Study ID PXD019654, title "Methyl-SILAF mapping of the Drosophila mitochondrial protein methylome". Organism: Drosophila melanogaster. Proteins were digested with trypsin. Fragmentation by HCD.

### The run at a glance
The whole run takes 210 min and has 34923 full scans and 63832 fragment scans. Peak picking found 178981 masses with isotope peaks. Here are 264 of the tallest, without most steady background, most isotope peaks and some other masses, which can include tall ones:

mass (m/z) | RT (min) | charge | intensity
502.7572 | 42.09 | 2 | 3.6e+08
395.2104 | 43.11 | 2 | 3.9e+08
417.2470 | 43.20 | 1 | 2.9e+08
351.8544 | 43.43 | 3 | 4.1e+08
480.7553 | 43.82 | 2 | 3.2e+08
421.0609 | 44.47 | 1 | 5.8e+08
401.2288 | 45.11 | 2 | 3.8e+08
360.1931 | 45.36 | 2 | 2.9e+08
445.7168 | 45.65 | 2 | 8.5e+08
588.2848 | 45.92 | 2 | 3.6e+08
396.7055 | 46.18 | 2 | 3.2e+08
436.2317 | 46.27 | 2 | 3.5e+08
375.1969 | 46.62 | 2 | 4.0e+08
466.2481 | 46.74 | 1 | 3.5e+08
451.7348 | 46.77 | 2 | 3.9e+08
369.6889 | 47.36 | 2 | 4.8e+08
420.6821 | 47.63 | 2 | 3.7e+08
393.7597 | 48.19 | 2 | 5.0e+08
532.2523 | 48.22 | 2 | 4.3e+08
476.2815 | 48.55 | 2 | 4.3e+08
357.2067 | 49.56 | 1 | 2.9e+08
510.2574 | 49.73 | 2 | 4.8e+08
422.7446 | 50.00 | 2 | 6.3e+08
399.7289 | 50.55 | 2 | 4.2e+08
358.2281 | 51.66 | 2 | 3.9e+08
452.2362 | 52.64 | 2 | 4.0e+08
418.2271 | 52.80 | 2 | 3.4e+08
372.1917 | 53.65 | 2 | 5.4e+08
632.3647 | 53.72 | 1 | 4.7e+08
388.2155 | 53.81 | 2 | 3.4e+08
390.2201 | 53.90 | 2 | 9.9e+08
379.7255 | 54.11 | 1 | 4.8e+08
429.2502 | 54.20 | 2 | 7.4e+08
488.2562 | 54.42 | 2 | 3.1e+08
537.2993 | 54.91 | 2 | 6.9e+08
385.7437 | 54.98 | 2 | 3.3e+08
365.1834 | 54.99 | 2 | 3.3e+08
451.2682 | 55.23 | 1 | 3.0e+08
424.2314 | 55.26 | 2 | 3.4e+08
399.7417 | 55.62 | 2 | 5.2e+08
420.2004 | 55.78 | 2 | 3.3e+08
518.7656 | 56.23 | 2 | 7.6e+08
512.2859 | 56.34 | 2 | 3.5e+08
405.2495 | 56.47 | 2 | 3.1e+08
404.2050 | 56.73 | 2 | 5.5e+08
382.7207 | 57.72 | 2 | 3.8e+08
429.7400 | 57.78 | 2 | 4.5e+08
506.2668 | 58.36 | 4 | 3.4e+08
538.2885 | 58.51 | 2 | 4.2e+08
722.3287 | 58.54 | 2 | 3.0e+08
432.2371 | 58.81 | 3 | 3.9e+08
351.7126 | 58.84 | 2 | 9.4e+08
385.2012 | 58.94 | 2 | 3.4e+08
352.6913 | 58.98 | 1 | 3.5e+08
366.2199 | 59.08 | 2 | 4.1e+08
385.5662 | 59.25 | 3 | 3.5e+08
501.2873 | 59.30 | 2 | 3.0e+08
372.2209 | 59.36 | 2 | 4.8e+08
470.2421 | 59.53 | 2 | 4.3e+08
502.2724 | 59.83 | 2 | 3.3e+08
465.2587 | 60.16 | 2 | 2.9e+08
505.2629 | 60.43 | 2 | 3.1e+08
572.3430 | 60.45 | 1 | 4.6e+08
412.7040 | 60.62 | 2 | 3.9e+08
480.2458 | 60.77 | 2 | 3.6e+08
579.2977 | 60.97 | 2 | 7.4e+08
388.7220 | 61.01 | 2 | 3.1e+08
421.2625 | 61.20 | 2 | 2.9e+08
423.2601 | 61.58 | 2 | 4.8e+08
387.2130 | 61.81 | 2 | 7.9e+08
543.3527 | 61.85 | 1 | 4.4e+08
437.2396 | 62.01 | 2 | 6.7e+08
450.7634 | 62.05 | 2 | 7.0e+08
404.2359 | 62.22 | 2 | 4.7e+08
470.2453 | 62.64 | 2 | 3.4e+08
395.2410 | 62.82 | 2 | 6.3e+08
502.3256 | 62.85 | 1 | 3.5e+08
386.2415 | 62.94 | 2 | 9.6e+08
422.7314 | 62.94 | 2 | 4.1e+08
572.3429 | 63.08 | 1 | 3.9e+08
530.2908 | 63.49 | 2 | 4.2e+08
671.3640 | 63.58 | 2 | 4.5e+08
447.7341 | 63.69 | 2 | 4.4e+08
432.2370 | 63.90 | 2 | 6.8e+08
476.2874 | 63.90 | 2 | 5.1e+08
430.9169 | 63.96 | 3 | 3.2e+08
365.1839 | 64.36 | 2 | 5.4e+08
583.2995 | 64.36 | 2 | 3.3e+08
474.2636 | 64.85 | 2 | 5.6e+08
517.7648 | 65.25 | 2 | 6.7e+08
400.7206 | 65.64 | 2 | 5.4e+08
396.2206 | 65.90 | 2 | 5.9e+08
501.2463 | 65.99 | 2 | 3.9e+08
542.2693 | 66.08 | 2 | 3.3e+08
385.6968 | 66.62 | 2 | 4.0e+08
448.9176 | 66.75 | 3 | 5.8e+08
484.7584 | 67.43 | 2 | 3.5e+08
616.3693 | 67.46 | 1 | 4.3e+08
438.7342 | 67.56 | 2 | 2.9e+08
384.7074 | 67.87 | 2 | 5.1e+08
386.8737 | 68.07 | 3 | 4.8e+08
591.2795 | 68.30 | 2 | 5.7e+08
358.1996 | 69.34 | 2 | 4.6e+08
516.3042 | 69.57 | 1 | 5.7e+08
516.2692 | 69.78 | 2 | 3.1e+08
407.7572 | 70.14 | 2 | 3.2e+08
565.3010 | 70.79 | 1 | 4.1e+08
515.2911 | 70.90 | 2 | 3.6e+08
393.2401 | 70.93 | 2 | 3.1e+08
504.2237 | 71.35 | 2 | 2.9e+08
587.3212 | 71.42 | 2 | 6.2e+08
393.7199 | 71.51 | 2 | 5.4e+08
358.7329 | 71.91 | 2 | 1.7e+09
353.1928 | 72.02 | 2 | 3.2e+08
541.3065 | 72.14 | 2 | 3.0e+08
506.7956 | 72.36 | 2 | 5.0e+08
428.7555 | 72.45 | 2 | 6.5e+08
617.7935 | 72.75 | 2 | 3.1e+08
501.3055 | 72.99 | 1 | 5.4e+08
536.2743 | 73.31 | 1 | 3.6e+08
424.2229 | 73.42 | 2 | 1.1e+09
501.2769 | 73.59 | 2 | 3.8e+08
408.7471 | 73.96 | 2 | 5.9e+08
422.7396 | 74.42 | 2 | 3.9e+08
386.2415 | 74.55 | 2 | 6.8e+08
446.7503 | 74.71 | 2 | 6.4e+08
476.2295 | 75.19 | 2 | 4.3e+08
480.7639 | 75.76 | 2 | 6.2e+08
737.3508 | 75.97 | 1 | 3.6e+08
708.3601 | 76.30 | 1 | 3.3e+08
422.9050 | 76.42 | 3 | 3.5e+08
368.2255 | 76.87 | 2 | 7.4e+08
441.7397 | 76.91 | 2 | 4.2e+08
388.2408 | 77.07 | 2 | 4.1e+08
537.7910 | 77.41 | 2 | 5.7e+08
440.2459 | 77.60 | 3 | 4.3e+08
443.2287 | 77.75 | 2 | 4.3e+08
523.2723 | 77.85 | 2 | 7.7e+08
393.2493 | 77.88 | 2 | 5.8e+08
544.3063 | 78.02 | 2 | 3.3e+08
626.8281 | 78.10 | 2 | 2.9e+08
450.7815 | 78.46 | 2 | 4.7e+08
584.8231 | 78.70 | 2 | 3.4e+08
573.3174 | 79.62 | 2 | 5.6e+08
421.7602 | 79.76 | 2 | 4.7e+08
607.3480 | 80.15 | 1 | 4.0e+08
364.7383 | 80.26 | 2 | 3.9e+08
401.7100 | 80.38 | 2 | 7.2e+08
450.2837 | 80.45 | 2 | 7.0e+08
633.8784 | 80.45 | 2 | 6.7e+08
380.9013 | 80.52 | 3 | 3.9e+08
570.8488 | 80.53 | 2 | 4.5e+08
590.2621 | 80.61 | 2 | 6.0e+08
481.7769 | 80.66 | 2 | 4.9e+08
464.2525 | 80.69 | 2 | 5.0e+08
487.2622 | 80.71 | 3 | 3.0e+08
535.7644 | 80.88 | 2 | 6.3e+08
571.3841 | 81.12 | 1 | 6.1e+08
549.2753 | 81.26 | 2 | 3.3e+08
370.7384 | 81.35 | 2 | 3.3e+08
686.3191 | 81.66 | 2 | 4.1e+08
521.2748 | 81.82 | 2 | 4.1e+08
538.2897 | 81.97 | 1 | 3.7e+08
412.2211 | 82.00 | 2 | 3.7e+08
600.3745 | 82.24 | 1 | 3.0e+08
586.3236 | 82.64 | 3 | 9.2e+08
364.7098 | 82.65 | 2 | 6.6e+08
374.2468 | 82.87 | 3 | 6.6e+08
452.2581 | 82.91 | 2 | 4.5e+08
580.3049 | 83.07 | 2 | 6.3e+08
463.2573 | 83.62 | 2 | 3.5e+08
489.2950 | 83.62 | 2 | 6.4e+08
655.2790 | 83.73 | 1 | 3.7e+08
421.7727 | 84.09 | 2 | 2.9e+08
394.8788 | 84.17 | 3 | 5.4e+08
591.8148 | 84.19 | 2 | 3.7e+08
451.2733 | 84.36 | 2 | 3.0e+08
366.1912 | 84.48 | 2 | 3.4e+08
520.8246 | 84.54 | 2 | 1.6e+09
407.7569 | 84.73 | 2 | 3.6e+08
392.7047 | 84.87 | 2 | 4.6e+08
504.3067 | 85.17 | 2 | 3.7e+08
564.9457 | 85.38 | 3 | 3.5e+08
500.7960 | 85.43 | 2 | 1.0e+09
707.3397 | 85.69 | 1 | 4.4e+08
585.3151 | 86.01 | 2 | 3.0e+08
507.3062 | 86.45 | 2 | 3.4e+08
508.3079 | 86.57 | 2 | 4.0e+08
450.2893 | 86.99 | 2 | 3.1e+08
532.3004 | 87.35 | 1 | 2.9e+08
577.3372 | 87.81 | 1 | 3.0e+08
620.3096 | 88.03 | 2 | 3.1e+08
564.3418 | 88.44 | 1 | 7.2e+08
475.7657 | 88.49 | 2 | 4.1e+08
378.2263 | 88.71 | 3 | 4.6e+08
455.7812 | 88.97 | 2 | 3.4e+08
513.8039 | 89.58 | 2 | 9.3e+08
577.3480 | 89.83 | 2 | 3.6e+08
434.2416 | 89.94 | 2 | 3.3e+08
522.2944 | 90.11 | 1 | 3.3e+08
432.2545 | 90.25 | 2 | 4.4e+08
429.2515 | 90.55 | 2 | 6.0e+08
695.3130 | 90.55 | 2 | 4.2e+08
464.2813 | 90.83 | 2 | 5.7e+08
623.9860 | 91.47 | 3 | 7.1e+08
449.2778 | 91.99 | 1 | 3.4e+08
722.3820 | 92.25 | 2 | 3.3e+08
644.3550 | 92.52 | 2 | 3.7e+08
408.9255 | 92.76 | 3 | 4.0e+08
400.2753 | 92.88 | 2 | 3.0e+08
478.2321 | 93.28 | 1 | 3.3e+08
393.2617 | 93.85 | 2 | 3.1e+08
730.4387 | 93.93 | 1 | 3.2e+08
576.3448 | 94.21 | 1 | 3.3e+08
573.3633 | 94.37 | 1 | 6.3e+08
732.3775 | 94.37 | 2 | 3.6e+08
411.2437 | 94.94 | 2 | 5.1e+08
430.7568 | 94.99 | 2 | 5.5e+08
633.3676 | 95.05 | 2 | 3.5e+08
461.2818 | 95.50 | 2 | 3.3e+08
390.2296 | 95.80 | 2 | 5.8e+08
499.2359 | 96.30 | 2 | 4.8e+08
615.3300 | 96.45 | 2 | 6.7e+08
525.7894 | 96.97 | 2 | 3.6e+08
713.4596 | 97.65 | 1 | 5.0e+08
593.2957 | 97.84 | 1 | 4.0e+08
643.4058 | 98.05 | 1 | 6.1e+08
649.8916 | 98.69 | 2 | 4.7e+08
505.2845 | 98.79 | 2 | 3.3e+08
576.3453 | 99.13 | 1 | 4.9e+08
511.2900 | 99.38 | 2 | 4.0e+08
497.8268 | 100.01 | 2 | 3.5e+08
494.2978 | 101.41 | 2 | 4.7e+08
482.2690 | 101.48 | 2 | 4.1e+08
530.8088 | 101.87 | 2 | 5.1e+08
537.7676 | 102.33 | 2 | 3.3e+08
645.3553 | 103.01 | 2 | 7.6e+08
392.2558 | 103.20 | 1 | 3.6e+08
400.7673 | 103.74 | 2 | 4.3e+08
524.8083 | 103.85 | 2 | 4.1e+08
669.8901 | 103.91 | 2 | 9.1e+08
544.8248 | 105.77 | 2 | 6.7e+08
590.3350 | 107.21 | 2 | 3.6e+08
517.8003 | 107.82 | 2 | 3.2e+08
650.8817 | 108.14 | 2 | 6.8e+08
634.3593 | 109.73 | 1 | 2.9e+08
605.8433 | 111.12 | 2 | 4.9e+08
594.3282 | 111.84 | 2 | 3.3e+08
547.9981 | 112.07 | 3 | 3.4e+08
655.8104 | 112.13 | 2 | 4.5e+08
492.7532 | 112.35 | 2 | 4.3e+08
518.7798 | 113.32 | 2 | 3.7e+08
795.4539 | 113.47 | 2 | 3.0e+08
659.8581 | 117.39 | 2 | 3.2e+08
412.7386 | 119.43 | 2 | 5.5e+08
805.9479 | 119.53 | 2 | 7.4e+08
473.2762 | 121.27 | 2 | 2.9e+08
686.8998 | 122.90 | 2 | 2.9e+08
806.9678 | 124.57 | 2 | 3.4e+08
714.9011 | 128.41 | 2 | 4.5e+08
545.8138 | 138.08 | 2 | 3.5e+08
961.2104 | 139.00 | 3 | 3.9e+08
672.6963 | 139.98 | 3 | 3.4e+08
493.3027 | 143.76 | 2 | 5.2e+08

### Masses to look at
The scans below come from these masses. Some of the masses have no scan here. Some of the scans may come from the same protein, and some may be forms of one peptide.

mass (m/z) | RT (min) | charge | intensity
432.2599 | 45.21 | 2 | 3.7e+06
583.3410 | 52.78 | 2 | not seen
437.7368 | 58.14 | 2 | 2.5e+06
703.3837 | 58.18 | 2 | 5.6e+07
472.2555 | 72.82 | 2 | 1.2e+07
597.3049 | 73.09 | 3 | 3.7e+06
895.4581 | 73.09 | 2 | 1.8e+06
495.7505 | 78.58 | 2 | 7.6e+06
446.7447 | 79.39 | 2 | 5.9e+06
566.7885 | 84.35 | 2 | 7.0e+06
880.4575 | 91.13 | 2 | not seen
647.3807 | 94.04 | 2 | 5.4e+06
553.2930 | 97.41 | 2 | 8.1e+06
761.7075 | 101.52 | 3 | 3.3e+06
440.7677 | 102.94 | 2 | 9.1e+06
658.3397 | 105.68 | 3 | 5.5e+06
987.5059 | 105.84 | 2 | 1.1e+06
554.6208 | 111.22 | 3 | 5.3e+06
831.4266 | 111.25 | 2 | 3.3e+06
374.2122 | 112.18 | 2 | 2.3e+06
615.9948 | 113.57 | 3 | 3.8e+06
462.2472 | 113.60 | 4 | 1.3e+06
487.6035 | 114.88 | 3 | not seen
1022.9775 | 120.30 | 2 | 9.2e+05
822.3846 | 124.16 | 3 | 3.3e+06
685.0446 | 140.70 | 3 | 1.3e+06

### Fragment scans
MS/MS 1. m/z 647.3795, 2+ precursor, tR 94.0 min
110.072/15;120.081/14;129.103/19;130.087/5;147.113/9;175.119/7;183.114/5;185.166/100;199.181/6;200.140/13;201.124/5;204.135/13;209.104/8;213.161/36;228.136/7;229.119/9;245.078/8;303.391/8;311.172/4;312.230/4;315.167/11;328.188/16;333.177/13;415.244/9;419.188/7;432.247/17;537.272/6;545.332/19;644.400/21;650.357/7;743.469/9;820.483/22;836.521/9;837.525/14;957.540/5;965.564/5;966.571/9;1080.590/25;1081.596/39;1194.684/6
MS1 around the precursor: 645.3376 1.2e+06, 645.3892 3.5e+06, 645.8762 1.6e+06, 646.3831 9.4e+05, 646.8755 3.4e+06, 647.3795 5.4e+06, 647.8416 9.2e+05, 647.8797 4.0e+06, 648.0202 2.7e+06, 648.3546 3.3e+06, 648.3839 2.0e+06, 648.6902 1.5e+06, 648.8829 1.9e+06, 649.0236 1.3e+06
Matched peaks: nothing assigned
Sequence: not identified

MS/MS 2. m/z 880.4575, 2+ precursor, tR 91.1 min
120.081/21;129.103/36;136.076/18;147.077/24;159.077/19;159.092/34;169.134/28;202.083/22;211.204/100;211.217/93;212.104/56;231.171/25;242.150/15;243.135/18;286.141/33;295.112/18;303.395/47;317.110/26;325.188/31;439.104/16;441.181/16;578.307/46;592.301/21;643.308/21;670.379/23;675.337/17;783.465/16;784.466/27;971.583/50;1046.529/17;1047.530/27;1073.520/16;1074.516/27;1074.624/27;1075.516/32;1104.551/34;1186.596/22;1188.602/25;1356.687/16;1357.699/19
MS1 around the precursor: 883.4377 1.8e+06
Matched peaks: nothing assigned
Sequence: no peptide assigned

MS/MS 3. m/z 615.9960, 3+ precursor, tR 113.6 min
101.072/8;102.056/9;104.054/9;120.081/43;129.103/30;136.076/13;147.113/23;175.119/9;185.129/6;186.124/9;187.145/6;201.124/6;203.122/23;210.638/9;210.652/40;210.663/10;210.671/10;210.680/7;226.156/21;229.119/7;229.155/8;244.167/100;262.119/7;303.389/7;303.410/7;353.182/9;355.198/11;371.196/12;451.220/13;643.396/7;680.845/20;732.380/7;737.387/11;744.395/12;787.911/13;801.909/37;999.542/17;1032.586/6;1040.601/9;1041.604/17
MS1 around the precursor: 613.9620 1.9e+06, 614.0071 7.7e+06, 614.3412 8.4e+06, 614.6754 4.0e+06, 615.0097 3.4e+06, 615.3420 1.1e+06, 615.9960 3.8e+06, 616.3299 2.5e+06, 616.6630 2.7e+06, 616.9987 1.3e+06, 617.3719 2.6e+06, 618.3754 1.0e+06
Matched peaks: 147.113: y1 +K; 244.167: y2 +P; 451.220: b7++; 680.845: b11++; 737.387: b12++ +L; 801.909: b13++ +E; 129.103: y1-H2O; 226.156: y2-H2O; 355.198: y3-H2O; 185.129: int AI; 353.182: int QLE-H2O; 371.196: int QLE; 101.072: imm(Q); 102.056: imm(E); 120.081: imm(F)
Sequence: DNRRPFDFAIQLEPK
Assignment confidence: 0.90

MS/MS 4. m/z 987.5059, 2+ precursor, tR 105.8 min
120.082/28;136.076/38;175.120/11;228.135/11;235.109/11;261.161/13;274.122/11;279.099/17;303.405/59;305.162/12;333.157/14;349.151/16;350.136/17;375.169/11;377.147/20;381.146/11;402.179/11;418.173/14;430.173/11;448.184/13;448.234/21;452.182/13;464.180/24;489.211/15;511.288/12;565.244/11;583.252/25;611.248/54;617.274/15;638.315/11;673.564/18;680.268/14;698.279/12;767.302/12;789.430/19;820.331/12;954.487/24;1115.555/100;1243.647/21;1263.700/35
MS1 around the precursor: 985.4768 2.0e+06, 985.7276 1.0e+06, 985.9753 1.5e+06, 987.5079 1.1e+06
Matched peaks: 175.120: y1 +R; 448.234: y3 +C(cam)I; 789.430: y6 +LID; 1115.555: y9 +PND; 1243.647: y10 +K; 274.122: b2 +IC(cam); 375.169: b3 +T; 489.211: b4 +N; 617.274: b5 +Q
Sequence: IC(cam)TNQLKPNDLIDC(cam)IR isolated at M+1
Assignment confidence: 0.99

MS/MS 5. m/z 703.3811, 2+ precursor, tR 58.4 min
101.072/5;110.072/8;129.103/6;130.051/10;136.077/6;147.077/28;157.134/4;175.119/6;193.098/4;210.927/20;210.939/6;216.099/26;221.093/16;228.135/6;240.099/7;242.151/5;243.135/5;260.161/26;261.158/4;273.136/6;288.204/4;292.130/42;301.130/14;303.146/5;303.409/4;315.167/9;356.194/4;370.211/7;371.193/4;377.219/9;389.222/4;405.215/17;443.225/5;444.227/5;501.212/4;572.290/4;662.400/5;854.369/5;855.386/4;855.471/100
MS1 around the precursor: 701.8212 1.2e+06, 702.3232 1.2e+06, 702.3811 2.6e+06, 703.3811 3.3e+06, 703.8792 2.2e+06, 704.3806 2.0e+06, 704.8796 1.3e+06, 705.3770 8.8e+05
Matched peaks: nothing assigned
Sequence: not identified

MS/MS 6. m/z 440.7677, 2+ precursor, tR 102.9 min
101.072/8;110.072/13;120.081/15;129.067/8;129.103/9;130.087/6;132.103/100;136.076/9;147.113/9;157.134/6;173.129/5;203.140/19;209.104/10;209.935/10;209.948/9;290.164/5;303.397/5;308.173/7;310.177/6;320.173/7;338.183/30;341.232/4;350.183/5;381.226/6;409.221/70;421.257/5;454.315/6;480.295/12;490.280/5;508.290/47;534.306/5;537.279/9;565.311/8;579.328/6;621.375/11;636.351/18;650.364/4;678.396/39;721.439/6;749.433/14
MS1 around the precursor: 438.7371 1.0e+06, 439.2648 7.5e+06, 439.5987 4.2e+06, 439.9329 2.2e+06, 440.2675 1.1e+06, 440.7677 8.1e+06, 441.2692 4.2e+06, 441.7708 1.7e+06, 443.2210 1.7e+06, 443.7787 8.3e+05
Matched peaks: 132.103: y1 +L; 203.140: y2 +A; 338.183: b3 +SLH; 409.221: b4 +A; 508.290: b5 +V; 621.375: b6 +I; 678.396: b7 +G; 749.433: b8 +A; 320.173: b3-H2O; 490.280: b5-H2O; 173.129: a2; 381.226: a4; 480.295: a5; 721.439: a8; 101.072: int GA-CO; 129.067: int GA; 209.104: int HA; 308.173: int HAV; 421.257: int LHAV; 110.072: imm(H)
Sequence: SLHAVIGAL
Assignment confidence: 0.99

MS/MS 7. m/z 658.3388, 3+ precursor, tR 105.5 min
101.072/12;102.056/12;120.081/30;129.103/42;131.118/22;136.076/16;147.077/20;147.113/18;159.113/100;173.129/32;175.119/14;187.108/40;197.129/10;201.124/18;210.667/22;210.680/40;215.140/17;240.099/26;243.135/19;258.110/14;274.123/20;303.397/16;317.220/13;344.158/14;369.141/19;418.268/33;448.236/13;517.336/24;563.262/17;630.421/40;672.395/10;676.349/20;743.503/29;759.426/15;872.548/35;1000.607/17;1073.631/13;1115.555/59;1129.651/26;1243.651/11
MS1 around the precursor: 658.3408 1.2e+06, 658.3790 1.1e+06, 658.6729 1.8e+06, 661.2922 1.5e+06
Matched peaks: 175.119: y1 +R; 448.236: y3 +C(cam)I; 563.262: y4 +D; 676.349: y5 +I; 1115.555: y9; 1243.651: y10 +K; 274.123: b2 +IC(cam); 101.072: imm(Q)
Sequence: IC(cam)TNQLKPNDLIDC(cam)IR
Assignment confidence: 0.90

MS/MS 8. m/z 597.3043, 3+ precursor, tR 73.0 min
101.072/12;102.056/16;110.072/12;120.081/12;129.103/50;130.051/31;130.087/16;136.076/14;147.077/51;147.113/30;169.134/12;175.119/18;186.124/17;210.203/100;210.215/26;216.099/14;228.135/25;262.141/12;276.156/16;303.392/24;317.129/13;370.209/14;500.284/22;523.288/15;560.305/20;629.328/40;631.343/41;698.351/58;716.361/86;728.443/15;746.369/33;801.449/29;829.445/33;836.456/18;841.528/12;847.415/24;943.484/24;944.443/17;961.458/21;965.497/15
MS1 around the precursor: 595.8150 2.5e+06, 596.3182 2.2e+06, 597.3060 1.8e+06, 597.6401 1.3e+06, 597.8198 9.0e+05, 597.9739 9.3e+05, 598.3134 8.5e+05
Matched peaks: 147.113: y1 +K; 276.156: y2 +E; 560.305: y5 +ANV; 631.343: y6 +A; 746.369: y7 +D; 847.415: y8 +T; 961.458: y9 +N; 186.124: b3++ +RLT; 500.284: b4 +E; 629.328: b5 +E; 716.361: b6 +S; 829.445: b7 +L; 943.484: b8 +N; 129.103: y1-H2O; 130.087: y1-NH3; 944.443: y9-NH3; 698.351: b6-H2O; 801.449: a7; 216.099: int NT; 228.135: int LN; 102.056: imm(E)
Sequence: RLTEESLNTDAANVEK
Assignment confidence: 0.99

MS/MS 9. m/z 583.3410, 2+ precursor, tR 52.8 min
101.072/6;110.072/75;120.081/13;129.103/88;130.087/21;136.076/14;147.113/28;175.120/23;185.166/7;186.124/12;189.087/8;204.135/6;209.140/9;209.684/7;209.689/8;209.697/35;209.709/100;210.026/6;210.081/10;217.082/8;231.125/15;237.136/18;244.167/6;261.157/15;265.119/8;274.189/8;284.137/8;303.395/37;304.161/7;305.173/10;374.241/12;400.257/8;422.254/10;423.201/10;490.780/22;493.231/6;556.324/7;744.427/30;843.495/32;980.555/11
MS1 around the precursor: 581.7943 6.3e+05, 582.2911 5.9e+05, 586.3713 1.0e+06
Matched peaks: 147.113: y1 +K; 204.135: y2 +G; 261.157: y3 +G; 374.241: y4 +L; 744.427: y7 +LEQ; 843.495: y8 +V; 980.555: y9 +H; 490.780: y9++; 186.124: b2 +GK; 422.254: b4 +HV; 129.103: y1-H2O; 130.087: y1-NH3; 305.173: b3-H2O; 101.072: imm(Q); 110.072: imm(H)
Sequence: GKHVLEQLGGK
Assignment confidence: 0.99

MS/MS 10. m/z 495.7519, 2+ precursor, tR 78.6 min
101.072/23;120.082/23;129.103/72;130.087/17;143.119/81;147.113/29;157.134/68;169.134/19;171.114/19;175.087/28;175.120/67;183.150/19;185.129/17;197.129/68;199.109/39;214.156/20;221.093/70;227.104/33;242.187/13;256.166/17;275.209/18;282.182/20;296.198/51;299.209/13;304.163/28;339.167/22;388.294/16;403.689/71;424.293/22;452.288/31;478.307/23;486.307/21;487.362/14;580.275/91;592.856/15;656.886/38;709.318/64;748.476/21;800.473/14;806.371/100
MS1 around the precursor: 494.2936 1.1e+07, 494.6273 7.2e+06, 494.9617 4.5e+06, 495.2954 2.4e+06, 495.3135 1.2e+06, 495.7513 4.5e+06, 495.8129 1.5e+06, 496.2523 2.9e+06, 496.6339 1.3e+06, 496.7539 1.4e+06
Matched peaks: 175.120: y1 +R; 304.163: y2 +E; 580.275: y4 +FE; 709.318: y5 +E; 806.371: y6 +P; 403.689: y6++; 185.129: b2 +AL; 282.182: b3 +P; 157.134: a2; 120.082: imm(F)
Sequence: ALPEFEER
Assignment confidence: 0.99

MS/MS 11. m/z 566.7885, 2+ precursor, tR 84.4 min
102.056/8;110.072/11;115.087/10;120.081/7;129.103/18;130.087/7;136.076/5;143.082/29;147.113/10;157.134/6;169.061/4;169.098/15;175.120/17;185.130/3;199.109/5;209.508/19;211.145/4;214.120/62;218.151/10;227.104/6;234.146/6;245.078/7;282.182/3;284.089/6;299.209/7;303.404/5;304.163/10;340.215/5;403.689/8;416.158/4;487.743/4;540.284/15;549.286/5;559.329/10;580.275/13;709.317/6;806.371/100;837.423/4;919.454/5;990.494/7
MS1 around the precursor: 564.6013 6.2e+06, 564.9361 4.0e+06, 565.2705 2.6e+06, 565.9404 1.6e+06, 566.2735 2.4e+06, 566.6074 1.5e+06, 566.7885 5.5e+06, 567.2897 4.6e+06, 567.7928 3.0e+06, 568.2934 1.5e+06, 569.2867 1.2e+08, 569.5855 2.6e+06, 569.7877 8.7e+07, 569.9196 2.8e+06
Compared with scan 10, this peptide measures about 142.07 Da heavier. Shared peaks include that scan's y1, y2, y4, y5, y6 and y6++.
Matched peaks: 175.120: y1 +R; 304.163: y2 +E; 580.275: y4 +FE; 709.317: y5 +E; 806.371: y6 +P; 403.689: y6++; 919.454: y7 +L; 990.494: y8 +A; 143.082: b2 +AA; 214.120: b3 +A; 115.087: a2; 157.134: int AL-CO; 185.130: int AL; 199.109: int PE-CO; 211.145: int LP; 227.104: int PE; 282.182: int ALP; 102.056: imm(E); 120.081: imm(F)
Sequence: AAALPEFEER
Assignment confidence: 0.99

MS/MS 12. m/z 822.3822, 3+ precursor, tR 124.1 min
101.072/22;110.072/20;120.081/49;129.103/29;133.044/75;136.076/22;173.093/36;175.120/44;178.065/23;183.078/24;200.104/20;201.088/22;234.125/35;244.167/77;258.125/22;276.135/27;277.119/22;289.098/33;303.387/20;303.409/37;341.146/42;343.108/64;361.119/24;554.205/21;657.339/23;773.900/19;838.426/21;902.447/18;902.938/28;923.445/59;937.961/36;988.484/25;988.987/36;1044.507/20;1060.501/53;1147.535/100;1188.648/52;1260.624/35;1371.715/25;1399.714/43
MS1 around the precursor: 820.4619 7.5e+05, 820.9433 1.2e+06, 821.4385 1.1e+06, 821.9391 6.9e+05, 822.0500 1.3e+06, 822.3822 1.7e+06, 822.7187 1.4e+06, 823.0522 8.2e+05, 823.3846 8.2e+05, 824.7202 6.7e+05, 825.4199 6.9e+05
Matched peaks: nothing assigned
Sequence: unknown

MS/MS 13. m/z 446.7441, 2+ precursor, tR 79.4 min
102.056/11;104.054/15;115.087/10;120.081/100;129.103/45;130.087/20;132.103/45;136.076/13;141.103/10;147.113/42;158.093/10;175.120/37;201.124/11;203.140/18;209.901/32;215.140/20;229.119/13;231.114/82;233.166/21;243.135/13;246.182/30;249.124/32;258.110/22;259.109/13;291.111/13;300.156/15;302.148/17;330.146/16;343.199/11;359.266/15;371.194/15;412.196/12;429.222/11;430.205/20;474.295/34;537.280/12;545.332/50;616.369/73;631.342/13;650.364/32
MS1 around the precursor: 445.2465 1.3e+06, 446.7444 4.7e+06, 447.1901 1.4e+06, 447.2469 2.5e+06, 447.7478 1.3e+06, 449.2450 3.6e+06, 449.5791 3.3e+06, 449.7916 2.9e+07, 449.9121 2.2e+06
Matched peaks: 147.113: y1 +K; 246.182: y2 +V; 359.266: y3 +I; 474.295: y4 +D; 545.332: y5 +A; 616.369: y6 +A; 129.103: y1-H2O; 130.087: y1-NH3; 259.109: b2-H2O; 330.146: b3-H2O; 102.056: a1; 249.124: a2; 201.124: int DI-CO; 229.119: int DI; 258.110: int AAD; 300.156: int ADI; 371.194: int AADI; 120.081: imm(F)
Sequence: EFAADIVK
Assignment confidence: 0.99

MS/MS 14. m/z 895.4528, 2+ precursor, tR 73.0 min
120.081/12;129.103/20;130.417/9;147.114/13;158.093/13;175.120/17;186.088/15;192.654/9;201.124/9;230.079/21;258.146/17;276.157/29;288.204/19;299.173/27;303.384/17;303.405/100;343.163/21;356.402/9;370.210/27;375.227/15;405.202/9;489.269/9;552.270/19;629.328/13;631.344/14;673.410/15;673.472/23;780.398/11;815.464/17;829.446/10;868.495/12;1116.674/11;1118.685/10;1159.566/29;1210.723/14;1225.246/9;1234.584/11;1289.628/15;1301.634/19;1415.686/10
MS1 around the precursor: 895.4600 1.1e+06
The same neutral mass as scan 8, in a different charge state and at about the same time. Recurring here: that scan's b5, b7, y1, y2 and y6.
Matched peaks: 147.114: y1 +K; 276.157: y2 +E; 375.227: y3 +V; 489.269: y4 +N; 631.344: y6 +AA; 629.328: b5; 829.446: b7 +SL; 1159.566: b10 +NTD; 1301.634: b12 +AA; 1415.686: b13 +N; 129.103: y1-H2O; 258.146: y2-H2O; 343.163: int NVE
Sequence: RLTEESLNTDAANVEK
Assignment confidence: 0.90

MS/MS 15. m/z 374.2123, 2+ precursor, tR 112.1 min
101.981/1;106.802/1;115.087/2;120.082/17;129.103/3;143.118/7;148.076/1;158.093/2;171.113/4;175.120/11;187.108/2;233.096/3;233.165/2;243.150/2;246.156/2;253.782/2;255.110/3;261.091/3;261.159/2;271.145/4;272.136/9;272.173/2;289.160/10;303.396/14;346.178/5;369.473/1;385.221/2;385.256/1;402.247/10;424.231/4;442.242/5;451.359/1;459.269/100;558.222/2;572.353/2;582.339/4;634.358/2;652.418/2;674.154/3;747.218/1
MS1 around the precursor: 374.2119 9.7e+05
Matched peaks: 175.120: y1 +R; 289.160: y3 +GG; 402.247: y4 +L; 346.178: b3 +TPF; 158.093: y1-NH3; 272.136: y3-NH3; 385.221: y4-NH3; 171.113: a2; 233.165: int FL-CO; 261.159: int FL; 120.082: imm(F)
Sequence: TPFLGGR
Assignment confidence: 0.70
Alternative assignments: none of these, probability 0.30

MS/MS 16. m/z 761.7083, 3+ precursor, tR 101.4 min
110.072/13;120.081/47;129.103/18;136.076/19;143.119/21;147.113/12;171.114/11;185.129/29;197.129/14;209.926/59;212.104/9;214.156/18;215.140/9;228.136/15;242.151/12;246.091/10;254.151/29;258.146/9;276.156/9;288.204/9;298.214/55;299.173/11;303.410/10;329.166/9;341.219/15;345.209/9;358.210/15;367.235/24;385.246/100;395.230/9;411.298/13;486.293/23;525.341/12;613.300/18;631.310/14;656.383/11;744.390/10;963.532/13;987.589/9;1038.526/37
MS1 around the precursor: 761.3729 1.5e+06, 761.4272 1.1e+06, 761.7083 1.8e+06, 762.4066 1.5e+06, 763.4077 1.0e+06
Matched peaks: 147.113: y1 +K; 276.156: y2 +E; 1038.526: y9; 242.151: b2 +QL; 299.173: b3 +G; 129.103: y1-H2O; 258.146: y2-H2O; 395.230: b4-NH3; 214.156: a2; 110.072: imm(H)
Sequence: QLGIEESDLQMPHNSDLVEK isolated at M+1
Assignment confidence: 0.90

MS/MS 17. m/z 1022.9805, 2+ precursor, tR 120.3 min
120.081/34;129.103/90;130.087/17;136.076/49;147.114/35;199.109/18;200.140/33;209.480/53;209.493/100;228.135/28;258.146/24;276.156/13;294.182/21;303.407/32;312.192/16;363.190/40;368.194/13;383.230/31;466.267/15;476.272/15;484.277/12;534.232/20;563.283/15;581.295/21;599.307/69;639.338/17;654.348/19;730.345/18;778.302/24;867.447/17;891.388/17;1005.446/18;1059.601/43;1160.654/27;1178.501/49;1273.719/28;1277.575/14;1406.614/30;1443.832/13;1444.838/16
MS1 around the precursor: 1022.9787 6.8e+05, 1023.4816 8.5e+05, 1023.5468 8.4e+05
Matched peaks: 147.114: y1 +K; 276.156: y2 +E; 363.190: y3 +S; 476.272: y4 +L; 639.338: y5 +Y; 867.447: y7 +VE; 534.232: b4; 778.302: b6 +ED; 891.388: b7 +I; 1178.501: b10 +TAD; 1277.575: b11 +V; 1406.614: b12 +E; 129.103: y1-H2O; 130.087: y1-NH3; 258.146: y2-H2O; 120.081: imm(F); 136.076: imm(Y)
Sequence: RFDDEDITADVEYLSEK
Assignment confidence: 0.99

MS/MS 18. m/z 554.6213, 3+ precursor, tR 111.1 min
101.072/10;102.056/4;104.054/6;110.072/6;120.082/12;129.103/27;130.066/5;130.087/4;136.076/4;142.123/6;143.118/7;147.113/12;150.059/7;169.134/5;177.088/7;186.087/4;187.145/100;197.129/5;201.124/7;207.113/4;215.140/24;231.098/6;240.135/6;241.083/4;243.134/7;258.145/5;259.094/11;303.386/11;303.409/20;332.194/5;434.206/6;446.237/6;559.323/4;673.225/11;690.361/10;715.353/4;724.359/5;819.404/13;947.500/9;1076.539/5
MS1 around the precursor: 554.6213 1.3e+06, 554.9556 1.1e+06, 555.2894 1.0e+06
Matched peaks: 147.113: y1 +K; 332.194: y3 +GQ; 446.237: y4 +N; 559.323: y5 +L; 690.361: y6 +M; 819.404: y7 +E; 947.500: y8 +K; 1076.539: y9 +E; 724.359: y12++ +EEL; 215.140: b2 +TI; 715.353: b6; 129.103: y1-H2O; 130.087: y1-NH3; 258.145: y2-NH3; 197.129: b2-H2O; 187.145: a2; 186.087: int GQ; 231.098: int EE-CO; 241.083: int EE-H2O; 243.134: int IE; 259.094: int EE; 101.072: imm(Q); 102.056: imm(E); 104.054: imm(M)
Sequence: TIEELEKEMLNGQK
Assignment confidence: 0.99

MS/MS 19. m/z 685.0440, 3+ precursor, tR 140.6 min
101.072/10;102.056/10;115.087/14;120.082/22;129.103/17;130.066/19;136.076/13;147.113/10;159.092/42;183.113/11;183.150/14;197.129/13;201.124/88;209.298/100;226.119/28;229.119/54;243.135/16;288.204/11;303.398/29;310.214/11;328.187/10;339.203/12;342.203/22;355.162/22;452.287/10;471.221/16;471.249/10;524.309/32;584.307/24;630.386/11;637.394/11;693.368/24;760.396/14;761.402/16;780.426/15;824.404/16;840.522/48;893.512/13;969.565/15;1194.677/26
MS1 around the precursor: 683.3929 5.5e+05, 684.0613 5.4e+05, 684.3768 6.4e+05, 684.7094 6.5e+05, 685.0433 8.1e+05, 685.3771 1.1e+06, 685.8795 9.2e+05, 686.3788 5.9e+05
Matched peaks: 147.113: y1 +K; 630.386: y5; 840.522: y7 +PI; 969.565: y8 +E; 1194.677: y10 +PQ; 229.119: b2 +DL; 342.203: b3 +L; 471.249: b4 +E; 129.103: y1-H2O; 201.124: a2; 339.203: int PIQ; 355.162: int PQE; 452.287: int PIQL; 101.072: imm(Q); 102.056: imm(E); 159.092: imm(W)
Sequence: DLLEVWTPQEPIQLLEK isolated at M+2
Assignment confidence: 0.99

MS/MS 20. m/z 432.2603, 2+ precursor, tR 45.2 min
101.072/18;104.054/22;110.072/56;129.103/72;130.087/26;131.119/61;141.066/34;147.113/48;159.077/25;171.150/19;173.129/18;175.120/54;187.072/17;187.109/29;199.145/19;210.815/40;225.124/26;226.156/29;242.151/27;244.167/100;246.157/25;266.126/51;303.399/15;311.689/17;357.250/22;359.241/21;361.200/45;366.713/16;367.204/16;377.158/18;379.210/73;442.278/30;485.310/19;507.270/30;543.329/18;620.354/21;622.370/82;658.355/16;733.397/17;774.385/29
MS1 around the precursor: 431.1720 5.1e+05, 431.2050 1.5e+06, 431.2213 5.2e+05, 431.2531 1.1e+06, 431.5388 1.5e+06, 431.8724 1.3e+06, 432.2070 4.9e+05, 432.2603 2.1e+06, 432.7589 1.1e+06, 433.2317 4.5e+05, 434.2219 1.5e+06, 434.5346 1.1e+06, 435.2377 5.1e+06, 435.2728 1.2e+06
Matched peaks: 147.113: y1 +K; 244.167: y2 +P; 357.250: y3 +L; 485.310: y4 +Q; 622.370: y5 +H; 311.689: y5++; 242.151: b2 +LQ; 379.210: b3 +H; 507.270: b4 +Q; 620.354: b5 +L; 129.103: y1-H2O; 130.087: y1-NH3; 226.156: y2-H2O; 733.397: y6-NH3; 367.204: y6-NH3++; 225.124: b2-NH3; 361.200: b3-H2O; 266.126: int QH; 101.072: imm(Q); 110.072: imm(H)
Sequence: LQHQLPK
Assignment confidence: 0.99

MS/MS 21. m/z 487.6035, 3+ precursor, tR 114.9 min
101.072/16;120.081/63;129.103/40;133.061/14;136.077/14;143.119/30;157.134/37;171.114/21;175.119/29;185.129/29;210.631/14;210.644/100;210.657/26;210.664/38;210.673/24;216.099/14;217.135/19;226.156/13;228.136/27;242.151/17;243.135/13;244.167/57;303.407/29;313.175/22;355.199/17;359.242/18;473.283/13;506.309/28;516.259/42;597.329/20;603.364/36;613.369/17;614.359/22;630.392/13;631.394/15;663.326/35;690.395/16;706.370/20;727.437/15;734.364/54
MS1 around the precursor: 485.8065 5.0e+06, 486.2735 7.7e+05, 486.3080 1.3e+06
Matched peaks: 244.167: y2 +PK; 614.359: y5 +QLE; 727.437: y6 +I; 516.259: b4; 663.326: b5 +F; 734.364: b6 +A; 129.103: y1-H2O; 226.156: y2-H2O; 355.199: y3-H2O; 597.329: y5-NH3; 706.370: a6; 101.072: imm(Q); 120.081: imm(F)
Sequence: RPFDFAIQLEPK
Assignment confidence: 0.90

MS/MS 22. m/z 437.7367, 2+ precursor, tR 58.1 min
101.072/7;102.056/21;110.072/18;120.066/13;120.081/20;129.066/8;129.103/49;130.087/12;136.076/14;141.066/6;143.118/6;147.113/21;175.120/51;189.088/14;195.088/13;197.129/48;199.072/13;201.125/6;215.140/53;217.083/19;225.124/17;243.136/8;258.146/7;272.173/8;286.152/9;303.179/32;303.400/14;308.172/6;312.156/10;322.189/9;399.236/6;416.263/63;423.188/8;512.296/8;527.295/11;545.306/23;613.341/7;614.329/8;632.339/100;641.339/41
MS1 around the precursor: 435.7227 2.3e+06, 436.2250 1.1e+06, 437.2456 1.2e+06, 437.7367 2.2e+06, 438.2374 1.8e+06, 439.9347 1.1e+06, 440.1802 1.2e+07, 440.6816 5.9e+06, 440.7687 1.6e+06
Matched peaks: 175.120: y1 +R; 303.179: y2 +Q; 416.263: y3 +L; 545.306: y4 +E; 632.339: y5 +S; 243.136: b2 +EL; 286.152: y2-NH3; 399.236: y3-NH3; 527.295: y4-H2O; 614.329: y5-H2O; 225.124: b2-H2O; 312.156: b3-H2O; 102.056: a1; 215.140: a2; 189.088: int SE-CO; 199.072: int SE-H2O; 201.125: int LS; 217.083: int SE; 101.072: imm(Q)
Sequence: ELSELQR
Assignment confidence: 0.99

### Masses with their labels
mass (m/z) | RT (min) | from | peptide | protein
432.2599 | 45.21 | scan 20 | LQHQLPK | mRpL44
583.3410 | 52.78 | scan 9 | GKHVLEQLGGK | VhaSFD
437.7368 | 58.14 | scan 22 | ELSELQR | mRpL44
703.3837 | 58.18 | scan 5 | unassigned | -
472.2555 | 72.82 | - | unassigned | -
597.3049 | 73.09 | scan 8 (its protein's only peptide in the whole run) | RLTEESLNTDAANVEK | HDC05827 (Q6IGN6) (rests on one peptide)
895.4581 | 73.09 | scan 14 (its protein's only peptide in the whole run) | RLTEESLNTDAANVEK | HDC05827 (Q6IGN6) (rests on one peptide)
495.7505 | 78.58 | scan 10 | ALPEFEER | Gpdh1
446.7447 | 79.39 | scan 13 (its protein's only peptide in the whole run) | EFAADIVK | LD11952p (D0IQ98) (rests on one peptide)
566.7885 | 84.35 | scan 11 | AAALPEFEER | Gpdh1
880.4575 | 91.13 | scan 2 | unassigned | -
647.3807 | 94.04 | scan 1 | unassigned | -
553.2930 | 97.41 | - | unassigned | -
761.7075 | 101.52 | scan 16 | QLGIEESDLQMPHNSDLVEK isolated at M+1 | mRpL44
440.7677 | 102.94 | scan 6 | SLHAVIGAL | mRpL44
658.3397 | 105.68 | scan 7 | IC(cam)TNQLKPNDLIDC(cam)IR | Gpdh1
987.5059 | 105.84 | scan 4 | IC(cam)TNQLKPNDLIDC(cam)IR isolated at M+1 | Gpdh1
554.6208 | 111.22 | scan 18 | TIEELEKEMLNGQK | Gpdh1
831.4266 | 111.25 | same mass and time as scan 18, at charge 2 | TIEELEKEMLNGQK | Gpdh1
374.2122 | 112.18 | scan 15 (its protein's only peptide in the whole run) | TPFLGGR (uncertain) | PolG1, if the peptide is right (rests on one peptide)
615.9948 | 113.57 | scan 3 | DNRRPFDFAIQLEPK | mRpL44
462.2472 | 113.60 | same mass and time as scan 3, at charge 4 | DNRRPFDFAIQLEPK | mRpL44
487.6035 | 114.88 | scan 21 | RPFDFAIQLEPK | mRpL44
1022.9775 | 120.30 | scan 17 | RFDDEDITADVEYLSEK | VhaSFD
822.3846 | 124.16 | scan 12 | unassigned | -
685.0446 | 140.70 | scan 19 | DLLEVWTPQEPIQLLEK isolated at M+2 | mRpL44

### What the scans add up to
- Scans 3, 6, 16, 19, 20, 21 and 22: 7 peptides of Large ribosomal subunit protein mL44 (mRpL44, Q7K141). These scans cover residues 92-98, 115-134, 147-153, 200-208, 233-249 and 315-329 of its 334 residues.
- Scans 4, 7, 10, 11 and 18: 4 peptides of Glycerol-3-phosphate dehydrogenase [NAD(+)], cytoplasmic (Gpdh1, P13706). These scans cover residues 27-36, 284-297 and 329-344 of its 363 residues.
- Scans 9 and 17: 2 peptides of V-type proton ATPase subunit H (VhaSFD, Q9V3J1). These scans cover residues 304-320 and 403-413 of its 468 residues.